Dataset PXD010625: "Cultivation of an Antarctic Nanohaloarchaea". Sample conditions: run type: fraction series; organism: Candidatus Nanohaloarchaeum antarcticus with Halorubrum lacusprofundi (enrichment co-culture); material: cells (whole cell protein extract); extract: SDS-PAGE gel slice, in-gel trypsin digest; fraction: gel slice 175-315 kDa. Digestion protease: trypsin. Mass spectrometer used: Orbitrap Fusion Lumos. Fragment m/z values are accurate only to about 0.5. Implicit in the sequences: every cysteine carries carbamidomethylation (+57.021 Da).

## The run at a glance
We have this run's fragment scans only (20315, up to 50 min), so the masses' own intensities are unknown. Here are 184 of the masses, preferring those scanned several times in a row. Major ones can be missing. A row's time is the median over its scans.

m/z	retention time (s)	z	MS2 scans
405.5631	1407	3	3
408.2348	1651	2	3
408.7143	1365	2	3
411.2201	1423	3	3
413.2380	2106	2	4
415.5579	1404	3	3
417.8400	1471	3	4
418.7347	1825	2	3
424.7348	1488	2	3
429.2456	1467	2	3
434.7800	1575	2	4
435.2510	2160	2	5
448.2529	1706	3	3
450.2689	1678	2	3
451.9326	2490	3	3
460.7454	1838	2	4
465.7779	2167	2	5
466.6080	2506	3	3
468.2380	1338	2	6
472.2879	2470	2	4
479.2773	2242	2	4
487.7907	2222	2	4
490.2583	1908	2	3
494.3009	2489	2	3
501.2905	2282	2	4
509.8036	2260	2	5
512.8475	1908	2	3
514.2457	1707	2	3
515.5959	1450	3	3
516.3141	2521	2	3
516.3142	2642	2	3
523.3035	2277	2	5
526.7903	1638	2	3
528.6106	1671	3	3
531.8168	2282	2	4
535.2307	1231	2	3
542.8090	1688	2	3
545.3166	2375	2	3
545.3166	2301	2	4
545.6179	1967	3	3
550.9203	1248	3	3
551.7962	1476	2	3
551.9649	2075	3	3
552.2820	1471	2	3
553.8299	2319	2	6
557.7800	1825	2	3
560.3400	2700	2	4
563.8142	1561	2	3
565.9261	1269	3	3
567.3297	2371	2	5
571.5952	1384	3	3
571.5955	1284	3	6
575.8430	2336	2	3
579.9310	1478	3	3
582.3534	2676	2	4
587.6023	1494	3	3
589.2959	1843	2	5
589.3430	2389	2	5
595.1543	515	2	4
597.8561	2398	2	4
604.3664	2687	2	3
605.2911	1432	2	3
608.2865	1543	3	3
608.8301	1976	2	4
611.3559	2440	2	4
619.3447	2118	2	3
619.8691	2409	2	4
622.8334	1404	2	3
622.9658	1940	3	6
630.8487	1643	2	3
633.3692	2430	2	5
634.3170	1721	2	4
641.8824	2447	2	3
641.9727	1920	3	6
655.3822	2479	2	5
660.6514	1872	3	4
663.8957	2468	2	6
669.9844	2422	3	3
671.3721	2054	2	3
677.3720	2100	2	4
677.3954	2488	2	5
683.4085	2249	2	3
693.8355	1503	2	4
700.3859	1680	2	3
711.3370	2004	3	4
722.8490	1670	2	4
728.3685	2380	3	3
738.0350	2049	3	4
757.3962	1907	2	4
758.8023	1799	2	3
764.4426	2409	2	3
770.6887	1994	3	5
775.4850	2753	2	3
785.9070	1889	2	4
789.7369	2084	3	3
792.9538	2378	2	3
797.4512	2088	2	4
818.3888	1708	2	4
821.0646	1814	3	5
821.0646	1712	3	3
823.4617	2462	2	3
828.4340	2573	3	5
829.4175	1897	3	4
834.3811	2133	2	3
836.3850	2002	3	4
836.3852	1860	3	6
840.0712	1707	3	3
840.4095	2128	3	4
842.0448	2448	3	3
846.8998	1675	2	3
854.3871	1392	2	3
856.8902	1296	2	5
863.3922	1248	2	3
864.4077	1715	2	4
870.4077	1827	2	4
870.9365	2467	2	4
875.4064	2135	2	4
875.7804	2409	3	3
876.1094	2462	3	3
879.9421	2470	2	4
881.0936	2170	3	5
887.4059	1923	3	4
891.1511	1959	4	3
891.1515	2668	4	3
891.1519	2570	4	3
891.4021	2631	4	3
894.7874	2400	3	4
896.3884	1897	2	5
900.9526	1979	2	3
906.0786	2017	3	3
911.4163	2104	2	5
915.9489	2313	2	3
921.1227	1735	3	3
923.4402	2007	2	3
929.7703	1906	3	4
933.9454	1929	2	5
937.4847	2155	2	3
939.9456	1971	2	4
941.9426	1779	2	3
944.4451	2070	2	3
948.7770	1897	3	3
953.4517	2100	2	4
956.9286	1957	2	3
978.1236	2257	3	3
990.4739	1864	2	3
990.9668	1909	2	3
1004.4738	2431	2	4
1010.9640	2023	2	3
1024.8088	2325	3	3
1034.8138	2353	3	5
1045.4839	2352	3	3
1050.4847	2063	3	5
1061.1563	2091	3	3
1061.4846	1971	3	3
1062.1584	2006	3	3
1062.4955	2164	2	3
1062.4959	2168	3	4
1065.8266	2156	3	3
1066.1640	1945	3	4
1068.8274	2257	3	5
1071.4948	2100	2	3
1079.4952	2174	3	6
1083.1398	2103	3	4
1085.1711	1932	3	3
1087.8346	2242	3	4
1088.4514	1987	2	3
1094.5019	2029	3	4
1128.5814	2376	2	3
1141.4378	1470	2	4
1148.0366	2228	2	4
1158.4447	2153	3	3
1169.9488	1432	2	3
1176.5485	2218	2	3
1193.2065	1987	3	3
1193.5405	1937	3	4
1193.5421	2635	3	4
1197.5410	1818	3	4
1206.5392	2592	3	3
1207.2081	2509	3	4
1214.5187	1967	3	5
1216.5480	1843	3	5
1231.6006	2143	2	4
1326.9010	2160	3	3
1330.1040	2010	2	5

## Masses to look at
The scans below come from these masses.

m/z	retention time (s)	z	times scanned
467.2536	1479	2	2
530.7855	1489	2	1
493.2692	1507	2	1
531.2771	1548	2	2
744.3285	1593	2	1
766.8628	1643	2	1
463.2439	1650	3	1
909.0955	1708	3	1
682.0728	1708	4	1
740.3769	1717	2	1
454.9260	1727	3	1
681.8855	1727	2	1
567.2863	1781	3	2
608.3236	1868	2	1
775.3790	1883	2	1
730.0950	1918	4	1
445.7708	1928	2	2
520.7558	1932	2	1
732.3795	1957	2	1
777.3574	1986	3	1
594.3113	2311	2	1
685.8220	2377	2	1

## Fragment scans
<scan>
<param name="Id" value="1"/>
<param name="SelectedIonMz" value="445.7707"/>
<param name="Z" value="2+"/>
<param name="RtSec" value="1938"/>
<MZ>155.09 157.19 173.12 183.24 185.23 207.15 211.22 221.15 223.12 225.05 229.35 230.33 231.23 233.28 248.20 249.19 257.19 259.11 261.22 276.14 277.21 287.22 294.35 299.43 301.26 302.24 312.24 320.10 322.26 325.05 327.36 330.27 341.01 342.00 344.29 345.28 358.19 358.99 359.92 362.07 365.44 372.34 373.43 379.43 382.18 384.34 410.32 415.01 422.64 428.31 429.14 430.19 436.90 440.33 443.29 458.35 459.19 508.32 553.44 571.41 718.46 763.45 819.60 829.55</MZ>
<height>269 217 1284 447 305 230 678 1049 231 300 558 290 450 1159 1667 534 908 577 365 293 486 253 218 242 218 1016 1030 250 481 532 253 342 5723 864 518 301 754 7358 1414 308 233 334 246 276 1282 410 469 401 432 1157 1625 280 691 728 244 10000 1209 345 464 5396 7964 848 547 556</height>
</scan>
Best match: ATFLPITK (confidence 0.98)
Annotation:
155.09: b2-18
173.12: b2
231.23: y2-17
248.20: y2
302.24: b3-18
320.10: b3
344.29: y3-17
440.33: y4-18
458.35: y4
459.19: y4 M+1
553.44: y5-18
571.41: y5
718.46: y6
819.60: y7

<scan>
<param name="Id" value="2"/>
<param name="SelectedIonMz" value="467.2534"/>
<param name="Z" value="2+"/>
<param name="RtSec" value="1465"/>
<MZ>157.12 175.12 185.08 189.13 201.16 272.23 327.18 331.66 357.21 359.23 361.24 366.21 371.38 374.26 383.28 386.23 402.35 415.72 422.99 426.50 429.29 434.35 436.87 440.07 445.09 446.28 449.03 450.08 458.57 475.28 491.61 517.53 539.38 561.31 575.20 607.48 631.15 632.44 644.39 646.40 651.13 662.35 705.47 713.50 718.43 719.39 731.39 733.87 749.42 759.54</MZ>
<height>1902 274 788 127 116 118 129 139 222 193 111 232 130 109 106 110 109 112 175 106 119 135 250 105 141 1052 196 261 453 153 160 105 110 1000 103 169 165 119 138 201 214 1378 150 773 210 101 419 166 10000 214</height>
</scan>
Best match: AISTDSALR (confidence 0.99)
Annotation:
157.12: a2 or y1-18
175.12: y1
185.08: b2
366.21: y7-18^2
446.28: y4
561.31: y5
646.40: b7
662.35: y6
749.42: y7
759.54: b8

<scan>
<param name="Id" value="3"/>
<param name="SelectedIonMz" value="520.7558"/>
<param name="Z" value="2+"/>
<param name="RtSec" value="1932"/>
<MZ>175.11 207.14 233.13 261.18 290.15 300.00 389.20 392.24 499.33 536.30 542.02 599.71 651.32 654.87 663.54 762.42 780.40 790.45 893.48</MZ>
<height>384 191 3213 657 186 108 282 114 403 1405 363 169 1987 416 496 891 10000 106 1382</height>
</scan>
Best match: FIEDFVDR (confidence 0.99)
Annotation:
175.11: y1
233.13: a2
261.18: b2
290.15: y2
389.20: y3
536.30: y4
651.32: y5
762.42: y6-18
780.40: y6
893.48: y7

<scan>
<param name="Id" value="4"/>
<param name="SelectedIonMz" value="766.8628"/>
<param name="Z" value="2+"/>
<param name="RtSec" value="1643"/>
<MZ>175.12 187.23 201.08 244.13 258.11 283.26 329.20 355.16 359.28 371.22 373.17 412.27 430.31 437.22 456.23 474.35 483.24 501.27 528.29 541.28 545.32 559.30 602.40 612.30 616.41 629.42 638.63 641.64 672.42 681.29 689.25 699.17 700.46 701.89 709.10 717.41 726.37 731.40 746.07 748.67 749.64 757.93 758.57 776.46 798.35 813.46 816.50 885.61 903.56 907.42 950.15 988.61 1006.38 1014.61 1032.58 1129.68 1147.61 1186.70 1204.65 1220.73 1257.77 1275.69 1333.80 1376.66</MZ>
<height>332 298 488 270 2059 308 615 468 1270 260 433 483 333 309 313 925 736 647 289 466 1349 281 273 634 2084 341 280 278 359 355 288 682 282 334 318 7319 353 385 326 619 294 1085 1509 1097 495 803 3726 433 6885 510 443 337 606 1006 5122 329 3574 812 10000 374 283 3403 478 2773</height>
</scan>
Best match: AGEAGDESVTAADLAR (confidence 0.99)
Annotation:
175.12: y1
258.11: b3
329.20: b4
359.28: y3
456.23: y4-18
474.35: y4
483.24: b6-18
501.27: b6
528.29: y5-17
545.32: y5
602.40: a7
612.30: b7-18
616.41: y6
700.46: y7-17
717.41: y7
731.40: y15^2
757.93: parent-18^2
798.35: b9-18
816.50: y8
885.61: y9-18
903.56: y9
988.61: b11
1014.61: y10-18
1032.58: y10
1129.68: y11-18
1147.61: y11
1186.70: y12-18
1204.65: y12
1257.77: y13-18
1275.69: y13

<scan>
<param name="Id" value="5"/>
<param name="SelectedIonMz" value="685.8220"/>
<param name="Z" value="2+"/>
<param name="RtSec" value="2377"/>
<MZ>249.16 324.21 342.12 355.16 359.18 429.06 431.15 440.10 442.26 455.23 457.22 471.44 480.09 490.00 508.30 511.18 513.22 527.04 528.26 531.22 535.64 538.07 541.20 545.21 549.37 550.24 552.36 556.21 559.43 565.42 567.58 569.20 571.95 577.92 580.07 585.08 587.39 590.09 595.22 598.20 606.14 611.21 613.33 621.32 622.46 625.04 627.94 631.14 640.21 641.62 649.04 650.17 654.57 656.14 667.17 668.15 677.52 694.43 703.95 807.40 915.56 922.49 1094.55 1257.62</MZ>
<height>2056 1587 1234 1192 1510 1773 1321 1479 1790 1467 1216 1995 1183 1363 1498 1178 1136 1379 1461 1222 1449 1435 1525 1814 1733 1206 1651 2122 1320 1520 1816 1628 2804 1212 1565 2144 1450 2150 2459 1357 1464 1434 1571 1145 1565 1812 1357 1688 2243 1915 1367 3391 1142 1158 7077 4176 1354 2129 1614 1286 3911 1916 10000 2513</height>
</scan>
Best match: LYGDDLWDAFR (confidence 0.99)
Annotation:
249.16: a2
431.15: b4-18
508.30: y4
694.43: y5
807.40: y6
922.49: y7
1094.55: y9
1257.62: y10

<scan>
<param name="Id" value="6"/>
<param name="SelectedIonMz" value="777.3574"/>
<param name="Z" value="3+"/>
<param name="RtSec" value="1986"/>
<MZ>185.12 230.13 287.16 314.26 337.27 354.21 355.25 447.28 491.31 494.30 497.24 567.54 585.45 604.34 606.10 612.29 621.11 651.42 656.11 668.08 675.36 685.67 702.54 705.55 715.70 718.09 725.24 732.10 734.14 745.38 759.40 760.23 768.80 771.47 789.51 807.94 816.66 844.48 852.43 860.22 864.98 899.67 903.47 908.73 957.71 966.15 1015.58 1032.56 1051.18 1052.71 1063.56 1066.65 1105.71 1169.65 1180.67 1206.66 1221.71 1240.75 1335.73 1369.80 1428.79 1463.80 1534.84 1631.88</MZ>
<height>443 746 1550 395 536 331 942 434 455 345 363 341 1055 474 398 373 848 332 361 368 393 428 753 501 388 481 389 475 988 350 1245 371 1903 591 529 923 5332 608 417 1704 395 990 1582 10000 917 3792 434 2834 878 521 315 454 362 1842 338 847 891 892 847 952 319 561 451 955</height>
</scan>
Best match: DNGIDPSPAQETMERLENEGK (confidence 0.99)
Annotation:
230.13: b2
287.16: b3
447.28: y4
497.24: b5-18
612.29: b6
816.66: y14^2
860.22: y15^2
899.67: y16-18^2
908.73: y16^2
966.15: y17^2
1051.18: y19^2
1105.71: y9
1206.66: y10
1335.73: y11
1463.80: y12
1534.84: y13
1631.88: y14

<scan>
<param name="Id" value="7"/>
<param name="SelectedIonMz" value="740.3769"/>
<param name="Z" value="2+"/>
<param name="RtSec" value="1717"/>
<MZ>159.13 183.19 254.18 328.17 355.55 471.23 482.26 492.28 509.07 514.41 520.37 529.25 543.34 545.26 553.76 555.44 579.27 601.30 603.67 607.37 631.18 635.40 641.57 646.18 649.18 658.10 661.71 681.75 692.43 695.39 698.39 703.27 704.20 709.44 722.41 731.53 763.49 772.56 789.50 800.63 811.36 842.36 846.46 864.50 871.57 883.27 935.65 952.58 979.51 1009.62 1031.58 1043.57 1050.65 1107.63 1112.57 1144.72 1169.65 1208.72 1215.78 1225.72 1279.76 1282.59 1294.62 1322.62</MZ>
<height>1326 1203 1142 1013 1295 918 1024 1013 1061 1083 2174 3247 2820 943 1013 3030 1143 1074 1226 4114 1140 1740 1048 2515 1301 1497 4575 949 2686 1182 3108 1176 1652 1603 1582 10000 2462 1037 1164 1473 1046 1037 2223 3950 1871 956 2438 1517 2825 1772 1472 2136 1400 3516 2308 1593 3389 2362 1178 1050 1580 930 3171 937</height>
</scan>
Best match: VTATGDATALSGIM[+15.9949]R (confidence 0.99)
Annotation:
183.19: b2-18
254.18: b3-18
492.28: y4
545.26: b6
579.27: y5
692.43: y6
731.53: parent-18^2
763.49: y7
864.50: y8
935.65: y9
1050.65: y10
1107.63: y11
1208.72: y12
1279.76: y13

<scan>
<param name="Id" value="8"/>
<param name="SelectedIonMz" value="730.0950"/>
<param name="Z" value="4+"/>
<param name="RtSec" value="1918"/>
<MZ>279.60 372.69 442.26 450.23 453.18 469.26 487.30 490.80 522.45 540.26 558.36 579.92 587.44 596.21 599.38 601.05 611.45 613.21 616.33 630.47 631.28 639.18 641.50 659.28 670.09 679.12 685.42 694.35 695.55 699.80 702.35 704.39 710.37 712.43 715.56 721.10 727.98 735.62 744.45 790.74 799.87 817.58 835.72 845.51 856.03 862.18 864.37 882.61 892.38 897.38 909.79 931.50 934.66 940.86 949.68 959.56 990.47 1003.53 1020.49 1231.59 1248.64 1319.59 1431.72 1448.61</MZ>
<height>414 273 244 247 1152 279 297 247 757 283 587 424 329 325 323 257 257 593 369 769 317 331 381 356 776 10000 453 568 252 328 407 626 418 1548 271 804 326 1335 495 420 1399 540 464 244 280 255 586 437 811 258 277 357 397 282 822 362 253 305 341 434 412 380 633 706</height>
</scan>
Best match: TGSGFYDYENGGAEIPTDAIDADVRKR (confidence 0.99)
Annotation:
442.26: y3-17
450.23: b5
558.36: y4
613.21: b6
679.12: y12^2
735.62: y13^2
744.45: y6
799.87: y14^2
835.72: y15^2
892.38: y17^2
949.68: y18^2
1020.49: b9
1248.64: b12
1319.59: b13
1448.61: b14

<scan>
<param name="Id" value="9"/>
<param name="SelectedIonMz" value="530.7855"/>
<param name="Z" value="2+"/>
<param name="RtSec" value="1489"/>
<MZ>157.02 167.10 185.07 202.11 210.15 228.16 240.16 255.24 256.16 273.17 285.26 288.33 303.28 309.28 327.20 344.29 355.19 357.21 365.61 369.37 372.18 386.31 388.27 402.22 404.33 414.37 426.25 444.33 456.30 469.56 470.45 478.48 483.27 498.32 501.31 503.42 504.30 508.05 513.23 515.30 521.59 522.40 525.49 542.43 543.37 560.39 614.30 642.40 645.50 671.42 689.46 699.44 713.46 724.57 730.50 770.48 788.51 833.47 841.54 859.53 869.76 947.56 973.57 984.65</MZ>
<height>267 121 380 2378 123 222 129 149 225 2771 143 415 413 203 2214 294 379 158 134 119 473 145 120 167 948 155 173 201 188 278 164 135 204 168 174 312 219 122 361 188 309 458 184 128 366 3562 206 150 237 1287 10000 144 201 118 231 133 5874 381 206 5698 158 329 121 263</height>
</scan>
Best match: SNAVEGVTGVK (confidence 0.99)
Annotation:
185.07: b2-17
202.11: b2
228.16: y2-18
256.16: b3-17
273.17: b3
303.28: y3
344.29: a4
355.19: b4-17
372.18: b4
404.33: y4
483.27: b5-18
503.42: y5
543.37: y6-17
560.39: y6
671.42: y7-18
689.46: y7
730.50: a8
788.51: y8
841.54: y9-18
859.53: y9

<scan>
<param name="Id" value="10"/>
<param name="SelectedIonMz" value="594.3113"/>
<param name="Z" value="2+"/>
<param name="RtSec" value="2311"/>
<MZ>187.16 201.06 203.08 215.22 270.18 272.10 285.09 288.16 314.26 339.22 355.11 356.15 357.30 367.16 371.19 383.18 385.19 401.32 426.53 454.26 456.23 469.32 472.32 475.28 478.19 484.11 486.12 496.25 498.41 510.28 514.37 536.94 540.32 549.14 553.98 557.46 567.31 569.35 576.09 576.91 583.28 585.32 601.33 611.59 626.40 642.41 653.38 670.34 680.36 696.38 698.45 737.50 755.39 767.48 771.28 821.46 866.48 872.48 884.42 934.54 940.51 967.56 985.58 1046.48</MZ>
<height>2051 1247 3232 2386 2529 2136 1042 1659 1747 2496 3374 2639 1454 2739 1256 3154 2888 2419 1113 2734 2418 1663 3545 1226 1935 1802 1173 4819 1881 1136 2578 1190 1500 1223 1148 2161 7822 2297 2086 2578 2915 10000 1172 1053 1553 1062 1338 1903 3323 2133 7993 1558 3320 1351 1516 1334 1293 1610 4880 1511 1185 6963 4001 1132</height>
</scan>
Best match: EAALEALGETLA (confidence 0.99)
Annotation:
201.06: b2
203.08: y2
272.10: b3
367.16: b4-18
385.19: b4
496.25: b5-18
514.37: b5
567.31: b6-18
680.36: b7-18
698.45: b7
737.50: b8-18
755.39: b8
866.48: b9-18
884.42: b9
967.56: b10-18
985.58: b10

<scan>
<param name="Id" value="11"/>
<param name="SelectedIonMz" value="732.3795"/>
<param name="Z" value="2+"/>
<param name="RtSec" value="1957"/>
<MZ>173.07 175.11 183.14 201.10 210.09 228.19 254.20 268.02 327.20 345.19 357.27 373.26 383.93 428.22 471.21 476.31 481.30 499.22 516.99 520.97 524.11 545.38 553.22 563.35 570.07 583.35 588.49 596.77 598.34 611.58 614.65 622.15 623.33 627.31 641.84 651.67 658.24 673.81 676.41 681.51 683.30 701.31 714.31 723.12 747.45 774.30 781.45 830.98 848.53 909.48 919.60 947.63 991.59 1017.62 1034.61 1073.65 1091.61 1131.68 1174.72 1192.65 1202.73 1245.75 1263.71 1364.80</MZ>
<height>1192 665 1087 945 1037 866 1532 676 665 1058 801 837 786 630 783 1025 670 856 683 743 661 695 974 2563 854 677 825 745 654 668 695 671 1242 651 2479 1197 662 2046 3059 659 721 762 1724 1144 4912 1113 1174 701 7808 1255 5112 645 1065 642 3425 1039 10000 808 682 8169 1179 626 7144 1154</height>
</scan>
Compared with scan 7, this peptide measures about 15.99 Da lighter. Moved by the same mass: scan 7's y4 to 476.31, y5 to 563.35, y6 to 676.41, y7 to 747.45, y8 to 848.53.
Best match: VTATGDATALSGIMR (confidence 0.99)
Annotation:
173.07: a2
175.11: y1
183.14: b2-18
201.10: b2
254.20: b3-18
345.19: a4
373.26: b4
476.31: y4
563.35: y5
596.77: y12^2
598.34: b7-18
623.33: y13-18^2
676.41: y6
747.45: y7
848.53: y8
919.60: y9
1034.61: y10
1073.65: y11-18
1091.61: y11
1174.72: y12-18
1192.65: y12
1245.75: y13-18
1263.71: y13
1364.80: y14

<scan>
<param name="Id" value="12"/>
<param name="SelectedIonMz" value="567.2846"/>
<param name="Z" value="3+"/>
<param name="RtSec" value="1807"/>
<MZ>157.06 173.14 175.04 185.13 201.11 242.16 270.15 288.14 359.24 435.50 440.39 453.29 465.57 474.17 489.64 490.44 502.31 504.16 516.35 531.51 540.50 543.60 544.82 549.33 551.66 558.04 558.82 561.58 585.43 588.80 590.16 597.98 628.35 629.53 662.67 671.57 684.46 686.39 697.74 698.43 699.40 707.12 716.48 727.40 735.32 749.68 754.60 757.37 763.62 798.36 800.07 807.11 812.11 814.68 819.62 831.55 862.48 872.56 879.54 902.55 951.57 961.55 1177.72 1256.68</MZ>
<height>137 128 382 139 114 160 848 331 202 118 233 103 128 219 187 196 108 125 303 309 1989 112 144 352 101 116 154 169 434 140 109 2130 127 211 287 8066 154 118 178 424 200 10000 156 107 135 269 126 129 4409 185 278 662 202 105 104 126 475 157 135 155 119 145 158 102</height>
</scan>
Best match: SSLAFDTVYAEGQRR (confidence 0.99)
Annotation:
270.15: b3-18
288.14: b3
359.24: b4
440.39: y7^2
516.35: y4
531.51: y9-18^2
540.50: y9^2
597.98: y10^2
671.57: y11^2
707.12: y12^2
763.62: y13^2 or b14^2
807.11: y14^2
862.48: y7-17

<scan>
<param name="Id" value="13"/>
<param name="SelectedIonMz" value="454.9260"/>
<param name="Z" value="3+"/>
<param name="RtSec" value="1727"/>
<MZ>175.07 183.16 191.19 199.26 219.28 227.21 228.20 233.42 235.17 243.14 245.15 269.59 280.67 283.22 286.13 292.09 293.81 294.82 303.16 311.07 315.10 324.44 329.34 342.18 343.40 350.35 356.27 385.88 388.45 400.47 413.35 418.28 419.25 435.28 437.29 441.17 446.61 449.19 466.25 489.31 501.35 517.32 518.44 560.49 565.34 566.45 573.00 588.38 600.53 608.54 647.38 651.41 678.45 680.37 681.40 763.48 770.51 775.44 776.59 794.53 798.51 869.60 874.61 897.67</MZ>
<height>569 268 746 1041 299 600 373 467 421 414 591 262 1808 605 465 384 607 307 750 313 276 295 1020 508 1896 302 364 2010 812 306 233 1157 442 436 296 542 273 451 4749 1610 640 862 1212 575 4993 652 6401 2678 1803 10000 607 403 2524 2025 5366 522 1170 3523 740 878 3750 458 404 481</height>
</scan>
Best match: FANRVPLVYQR (confidence 0.99)
Annotation:
175.07: y1
191.19: a2
219.28: b2
283.22: y4^2
303.16: y2
343.40: b6^2
388.45: y6^2
466.25: y3
489.31: b4
565.34: y4
566.45: y4 M+1
573.00: y9^2
588.38: b5
608.54: y10^2
678.45: y5
770.51: a7
775.44: y6
776.59: y6 M+1
798.51: b7
874.61: y7
897.67: b8

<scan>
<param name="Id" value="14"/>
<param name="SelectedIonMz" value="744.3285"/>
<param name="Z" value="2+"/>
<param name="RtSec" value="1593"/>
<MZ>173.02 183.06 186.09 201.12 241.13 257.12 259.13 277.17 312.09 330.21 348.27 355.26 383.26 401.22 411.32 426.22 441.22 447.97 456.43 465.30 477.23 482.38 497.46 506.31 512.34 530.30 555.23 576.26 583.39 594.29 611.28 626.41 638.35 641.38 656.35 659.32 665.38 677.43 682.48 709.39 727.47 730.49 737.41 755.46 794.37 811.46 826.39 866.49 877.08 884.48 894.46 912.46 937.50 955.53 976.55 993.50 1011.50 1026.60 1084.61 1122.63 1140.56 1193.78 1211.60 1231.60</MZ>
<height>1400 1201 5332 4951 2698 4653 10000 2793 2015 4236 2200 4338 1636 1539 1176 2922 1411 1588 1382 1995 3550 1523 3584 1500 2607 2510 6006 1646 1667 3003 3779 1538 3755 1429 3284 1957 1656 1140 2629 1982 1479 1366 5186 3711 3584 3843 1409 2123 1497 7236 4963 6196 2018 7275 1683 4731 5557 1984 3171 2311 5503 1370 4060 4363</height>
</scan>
Best match: ANAPGAEAETVEAEE (confidence 0.99)
Annotation:
186.09: b2
257.12: b3
277.17: y2
348.27: y3
383.26: a5
411.32: b5
465.30: b6-17
477.23: y4
482.38: b6
576.26: y5
594.29: b7-17
611.28: b7
659.32: y6-18
665.38: b8-17
677.43: y6
682.48: b8
794.37: b9-17
811.46: b9
894.46: b10-18
912.46: b10
993.50: b11-18
1011.50: b11
1122.63: b12-18
1140.56: b12
1211.60: b13
1231.60: y12

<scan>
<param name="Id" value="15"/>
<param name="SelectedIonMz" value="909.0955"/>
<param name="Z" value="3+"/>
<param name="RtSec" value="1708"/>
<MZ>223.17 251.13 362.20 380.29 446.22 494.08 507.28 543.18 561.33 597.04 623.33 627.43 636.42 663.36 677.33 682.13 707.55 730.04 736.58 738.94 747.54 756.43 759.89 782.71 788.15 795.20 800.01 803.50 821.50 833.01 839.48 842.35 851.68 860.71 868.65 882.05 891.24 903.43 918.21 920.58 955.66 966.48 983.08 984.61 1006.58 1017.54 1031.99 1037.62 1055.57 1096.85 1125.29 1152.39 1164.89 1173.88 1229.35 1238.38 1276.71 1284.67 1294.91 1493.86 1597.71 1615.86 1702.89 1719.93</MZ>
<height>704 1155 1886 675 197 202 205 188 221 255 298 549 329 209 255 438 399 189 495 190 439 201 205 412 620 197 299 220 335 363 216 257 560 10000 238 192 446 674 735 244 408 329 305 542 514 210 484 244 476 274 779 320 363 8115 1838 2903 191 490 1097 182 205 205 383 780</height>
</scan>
Best match: HLEPGEVEDPESTITGNPAEYRER (confidence 0.99)
Annotation:
223.17: a2
251.13: b2
362.20: b3-18
380.29: b3
597.04: y10^2
623.33: y4
663.36: b6
747.54: y13^2
860.71: y15^2
918.21: y16^2
920.58: y7
1006.58: b9
1017.54: y8-17
1031.99: y18^2
1096.85: y19^2
1173.88: y21^2
1229.35: y22-18^2
1238.38: y22^2
1294.91: y23^2
1493.86: y13
1702.89: y15-17
1719.93: y15

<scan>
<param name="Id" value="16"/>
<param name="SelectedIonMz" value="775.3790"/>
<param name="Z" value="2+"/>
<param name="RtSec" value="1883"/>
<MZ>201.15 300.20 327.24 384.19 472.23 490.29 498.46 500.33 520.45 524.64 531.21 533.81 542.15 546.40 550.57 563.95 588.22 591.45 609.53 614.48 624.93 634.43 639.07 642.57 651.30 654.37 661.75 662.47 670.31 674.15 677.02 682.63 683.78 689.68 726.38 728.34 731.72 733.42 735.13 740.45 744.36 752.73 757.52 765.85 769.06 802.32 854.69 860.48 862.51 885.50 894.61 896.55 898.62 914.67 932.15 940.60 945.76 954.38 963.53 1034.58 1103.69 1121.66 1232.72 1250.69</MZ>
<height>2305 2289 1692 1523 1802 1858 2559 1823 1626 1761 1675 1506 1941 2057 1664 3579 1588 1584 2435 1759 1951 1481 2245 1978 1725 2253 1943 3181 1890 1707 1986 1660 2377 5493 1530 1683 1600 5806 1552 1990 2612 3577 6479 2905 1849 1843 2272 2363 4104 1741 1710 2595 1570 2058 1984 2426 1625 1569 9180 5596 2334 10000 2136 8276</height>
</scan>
Best match: EAVESATEAATMIAR (confidence 0.99)
Annotation:
201.15: b2
300.20: b3
472.23: y4-18
490.29: y4
591.45: y5
662.47: y6
670.31: b7-18
733.42: y7
860.48: a9
862.51: y8
963.53: y9
1034.58: y10
1121.66: y11
1250.69: y12

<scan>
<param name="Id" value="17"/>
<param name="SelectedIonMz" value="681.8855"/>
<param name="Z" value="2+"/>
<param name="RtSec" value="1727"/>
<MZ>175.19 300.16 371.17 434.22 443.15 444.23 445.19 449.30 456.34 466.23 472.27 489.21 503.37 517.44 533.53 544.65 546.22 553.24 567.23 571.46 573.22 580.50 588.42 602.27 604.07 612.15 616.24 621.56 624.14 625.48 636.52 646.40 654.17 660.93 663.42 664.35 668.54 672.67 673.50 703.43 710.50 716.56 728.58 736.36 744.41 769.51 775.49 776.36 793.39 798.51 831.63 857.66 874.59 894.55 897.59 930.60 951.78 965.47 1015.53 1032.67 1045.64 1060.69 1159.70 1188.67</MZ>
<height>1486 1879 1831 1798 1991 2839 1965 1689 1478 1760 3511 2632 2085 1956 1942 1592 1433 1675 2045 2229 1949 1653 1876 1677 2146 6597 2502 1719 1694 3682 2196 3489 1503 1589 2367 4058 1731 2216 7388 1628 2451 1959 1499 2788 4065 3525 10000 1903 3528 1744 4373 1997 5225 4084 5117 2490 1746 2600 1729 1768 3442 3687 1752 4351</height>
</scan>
The same neutral mass as scan 13, in a different charge state and at about the same time. Shared peaks include scan 13's b4, b5, b7, b8, y1, y3, y6 and y7.
Best match: FANRVPLVYQR (confidence 0.99)
Annotation:
175.19: y1
449.30: y3-17 or b8^2
466.23: y3
472.27: b4-17
489.21: b4
588.42: b5
775.49: y6
776.36: y6 M+1
798.51: b7
874.59: y7
897.59: b8
1032.67: a9
1060.69: b9
1188.67: b10

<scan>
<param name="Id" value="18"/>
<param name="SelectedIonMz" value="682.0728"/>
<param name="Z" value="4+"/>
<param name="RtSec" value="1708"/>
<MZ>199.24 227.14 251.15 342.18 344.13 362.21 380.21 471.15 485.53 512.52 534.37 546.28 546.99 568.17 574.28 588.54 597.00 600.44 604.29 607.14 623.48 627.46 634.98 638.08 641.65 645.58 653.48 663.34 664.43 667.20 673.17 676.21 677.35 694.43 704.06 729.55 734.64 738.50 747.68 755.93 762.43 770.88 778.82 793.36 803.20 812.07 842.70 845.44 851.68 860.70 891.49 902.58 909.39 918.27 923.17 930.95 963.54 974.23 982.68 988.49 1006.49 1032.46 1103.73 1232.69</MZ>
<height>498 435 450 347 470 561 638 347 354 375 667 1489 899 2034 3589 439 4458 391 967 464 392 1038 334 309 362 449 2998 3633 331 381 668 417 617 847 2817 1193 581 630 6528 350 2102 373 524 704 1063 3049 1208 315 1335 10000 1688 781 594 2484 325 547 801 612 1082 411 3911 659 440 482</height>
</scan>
The same neutral mass as scan 15, at another charge and at about the same time. Shared peaks include that scan's b3, b6, b9, y4, y10^2, y13^2, y15^2 and y16^2.
Best match: HLEPGEVEDPESTITGNPAEYRER (confidence 0.99)
Annotation:
251.15: b2
362.21: b3-18
380.21: b3
534.37: b5
546.28: y9^2
568.17: y15-18^3
574.28: y15^3
597.00: y10^2
623.48: y4
653.48: y11^2
663.34: b6
664.43: b6 M+1
704.06: y12^2
747.68: y13^2
762.43: b7
803.20: y14-18^2
812.07: y14^2
860.70: y15^2
891.49: b8
902.58: y7-18
918.27: y16^2
982.68: y17^2
988.49: b9-18
1006.49: b9
1103.73: b10
1232.69: b11

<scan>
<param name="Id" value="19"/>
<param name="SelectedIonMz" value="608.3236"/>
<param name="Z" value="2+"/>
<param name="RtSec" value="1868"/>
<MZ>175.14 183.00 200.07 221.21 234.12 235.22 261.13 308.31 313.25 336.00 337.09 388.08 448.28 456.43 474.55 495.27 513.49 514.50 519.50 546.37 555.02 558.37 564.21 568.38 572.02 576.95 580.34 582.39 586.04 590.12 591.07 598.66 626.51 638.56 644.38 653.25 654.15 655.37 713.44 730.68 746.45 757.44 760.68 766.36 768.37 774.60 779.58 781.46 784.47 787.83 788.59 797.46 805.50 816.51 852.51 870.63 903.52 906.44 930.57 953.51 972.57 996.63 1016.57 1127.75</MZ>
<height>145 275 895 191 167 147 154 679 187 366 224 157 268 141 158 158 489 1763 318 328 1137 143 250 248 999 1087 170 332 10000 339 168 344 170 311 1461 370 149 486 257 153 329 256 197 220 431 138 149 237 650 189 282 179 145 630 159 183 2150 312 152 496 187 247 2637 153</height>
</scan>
Best match: AQISGDPVGMLK (confidence 0.90)
Annotation:
183.00: b2-17
200.07: b2
448.28: y4
644.38: y6
768.37: b8
816.51: y8
903.52: y9
1016.57: y10

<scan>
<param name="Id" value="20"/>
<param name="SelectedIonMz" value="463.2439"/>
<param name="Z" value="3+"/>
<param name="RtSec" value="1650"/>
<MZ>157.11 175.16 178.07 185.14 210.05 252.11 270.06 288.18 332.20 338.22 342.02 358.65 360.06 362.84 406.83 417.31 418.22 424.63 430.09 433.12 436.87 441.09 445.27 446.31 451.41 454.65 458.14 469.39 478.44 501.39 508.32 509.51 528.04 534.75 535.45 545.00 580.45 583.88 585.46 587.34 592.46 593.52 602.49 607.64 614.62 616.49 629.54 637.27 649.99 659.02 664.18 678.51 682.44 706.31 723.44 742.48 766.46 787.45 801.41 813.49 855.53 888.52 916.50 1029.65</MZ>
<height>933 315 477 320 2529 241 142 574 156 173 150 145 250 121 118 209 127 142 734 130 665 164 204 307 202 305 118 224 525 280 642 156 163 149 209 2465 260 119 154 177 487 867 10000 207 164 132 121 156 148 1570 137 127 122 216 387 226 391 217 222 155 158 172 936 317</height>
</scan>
Best match: ALDSELRGEELR (confidence 0.99)
Annotation:
157.11: a2 or y1-18
175.16: y1
185.14: b2
288.18: y2
417.31: y3
436.87: y7^2
501.39: y8^2
545.00: y9^2
593.52: y10-18^2
602.49: y10^2
607.64: b11^2
659.02: y11^2

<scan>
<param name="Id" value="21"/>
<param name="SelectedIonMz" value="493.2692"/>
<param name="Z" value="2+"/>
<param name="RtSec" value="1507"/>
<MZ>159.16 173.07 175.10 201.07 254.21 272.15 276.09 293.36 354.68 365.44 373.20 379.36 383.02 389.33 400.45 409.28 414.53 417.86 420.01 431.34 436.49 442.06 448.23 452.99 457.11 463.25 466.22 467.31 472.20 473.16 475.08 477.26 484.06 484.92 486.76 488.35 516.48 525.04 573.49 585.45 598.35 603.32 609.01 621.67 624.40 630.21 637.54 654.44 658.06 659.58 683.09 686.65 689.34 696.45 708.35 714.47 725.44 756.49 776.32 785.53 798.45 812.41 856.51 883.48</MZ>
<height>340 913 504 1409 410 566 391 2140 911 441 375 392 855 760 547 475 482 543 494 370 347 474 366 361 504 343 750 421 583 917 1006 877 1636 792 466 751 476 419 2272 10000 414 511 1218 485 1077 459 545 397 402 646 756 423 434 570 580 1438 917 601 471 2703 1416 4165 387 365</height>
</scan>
Best match: EAAEPVLTR (confidence 0.99)
Annotation:
173.07: a2
175.10: y1
201.07: b2
254.21: b3-18
272.15: b3
293.36: y5^2
373.20: a4
389.33: y3
488.35: y4
585.45: y5
696.45: y6-18
714.47: y6
785.53: y7
856.51: y8

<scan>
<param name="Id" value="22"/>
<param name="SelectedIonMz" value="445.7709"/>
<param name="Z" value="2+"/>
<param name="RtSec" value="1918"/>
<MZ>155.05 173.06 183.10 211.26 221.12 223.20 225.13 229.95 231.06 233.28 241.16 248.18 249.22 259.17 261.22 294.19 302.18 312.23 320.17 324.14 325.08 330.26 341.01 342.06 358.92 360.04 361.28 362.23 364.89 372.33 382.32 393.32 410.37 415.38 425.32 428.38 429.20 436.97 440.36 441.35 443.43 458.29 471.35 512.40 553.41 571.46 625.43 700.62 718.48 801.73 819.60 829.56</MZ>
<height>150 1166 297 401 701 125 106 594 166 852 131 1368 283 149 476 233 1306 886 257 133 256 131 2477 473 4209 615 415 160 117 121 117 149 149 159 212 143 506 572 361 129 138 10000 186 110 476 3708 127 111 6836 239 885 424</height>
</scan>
The same precursor as scan 1 and at about the same time. Shared peaks include that scan's b2, b3, y2, y4, y5, y6 and y7.
Best match: ATFLPITK (confidence 0.99)
Annotation:
173.06: b2
248.18: y2
302.18: b3-18
320.17: b3
361.28: y3
436.97: parent-18^2
440.36: y4-18
458.29: y4
553.41: y5-18
571.46: y5
718.48: y6
819.60: y7

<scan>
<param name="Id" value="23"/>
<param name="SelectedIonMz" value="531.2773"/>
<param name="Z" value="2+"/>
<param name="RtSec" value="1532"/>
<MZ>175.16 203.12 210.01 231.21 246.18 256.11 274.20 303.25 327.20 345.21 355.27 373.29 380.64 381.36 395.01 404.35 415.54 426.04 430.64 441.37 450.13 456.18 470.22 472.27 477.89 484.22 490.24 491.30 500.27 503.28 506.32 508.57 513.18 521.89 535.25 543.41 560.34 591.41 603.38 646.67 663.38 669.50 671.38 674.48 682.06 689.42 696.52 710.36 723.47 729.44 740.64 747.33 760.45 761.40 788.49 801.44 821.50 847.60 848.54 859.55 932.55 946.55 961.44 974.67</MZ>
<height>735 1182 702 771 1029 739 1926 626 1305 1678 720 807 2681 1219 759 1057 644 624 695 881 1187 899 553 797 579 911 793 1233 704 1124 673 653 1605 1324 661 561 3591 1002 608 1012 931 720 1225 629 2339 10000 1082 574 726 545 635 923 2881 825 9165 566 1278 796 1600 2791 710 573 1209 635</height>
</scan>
Against scan 9, this peptide measures about 0.98 Da heavier. Recurring here: that scan's y3, y4, y5, y6, y7, y8 and y9.
Best match: SN[+0.9840]AVEGVTGVK (confidence 0.95)
Annotation:
175.16: a2
203.12: b2
246.18: y2 or a3
256.11: b3-18
274.20: b3
303.25: y3
345.21: a4 or y7^2
355.27: b4-18
373.29: b4
404.35: y4
484.22: b5-18
503.28: y5
543.41: y6-17
560.34: y6
671.38: y7-18
689.42: y7
788.49: y8
859.55: y9
974.67: y10

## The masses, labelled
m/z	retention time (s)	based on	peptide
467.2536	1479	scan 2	AISTDSALR
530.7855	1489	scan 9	SNAVEGVTGVK
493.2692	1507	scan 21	EAAEPVLTR
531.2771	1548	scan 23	SN[+0.9840]AVEGVTGVK
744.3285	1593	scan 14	ANAPGAEAETVEAEE
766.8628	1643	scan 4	AGEAGDESVTAADLAR
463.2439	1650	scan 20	ALDSELRGEELR
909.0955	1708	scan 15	HLEPGEVEDPESTITGNPAEYRER
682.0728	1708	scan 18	HLEPGEVEDPESTITGNPAEYRER
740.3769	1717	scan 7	VTATGDATALSGIM[+15.9949]R
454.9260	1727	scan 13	FANRVPLVYQR
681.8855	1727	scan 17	FANRVPLVYQR
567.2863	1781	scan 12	SSLAFDTVYAEGQRR
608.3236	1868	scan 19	AQISGDPVGMLK
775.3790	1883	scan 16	EAVESATEAATMIAR
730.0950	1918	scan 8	TGSGFYDYENGGAEIPTDAIDADVRKR
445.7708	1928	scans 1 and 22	ATFLPITK
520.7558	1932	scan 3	FIEDFVDR
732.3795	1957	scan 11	VTATGDATALSGIMR
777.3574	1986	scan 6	DNGIDPSPAQETMERLENEGK
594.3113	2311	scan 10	EAALEALGETLA
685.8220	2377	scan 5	LYGDDLWDAFR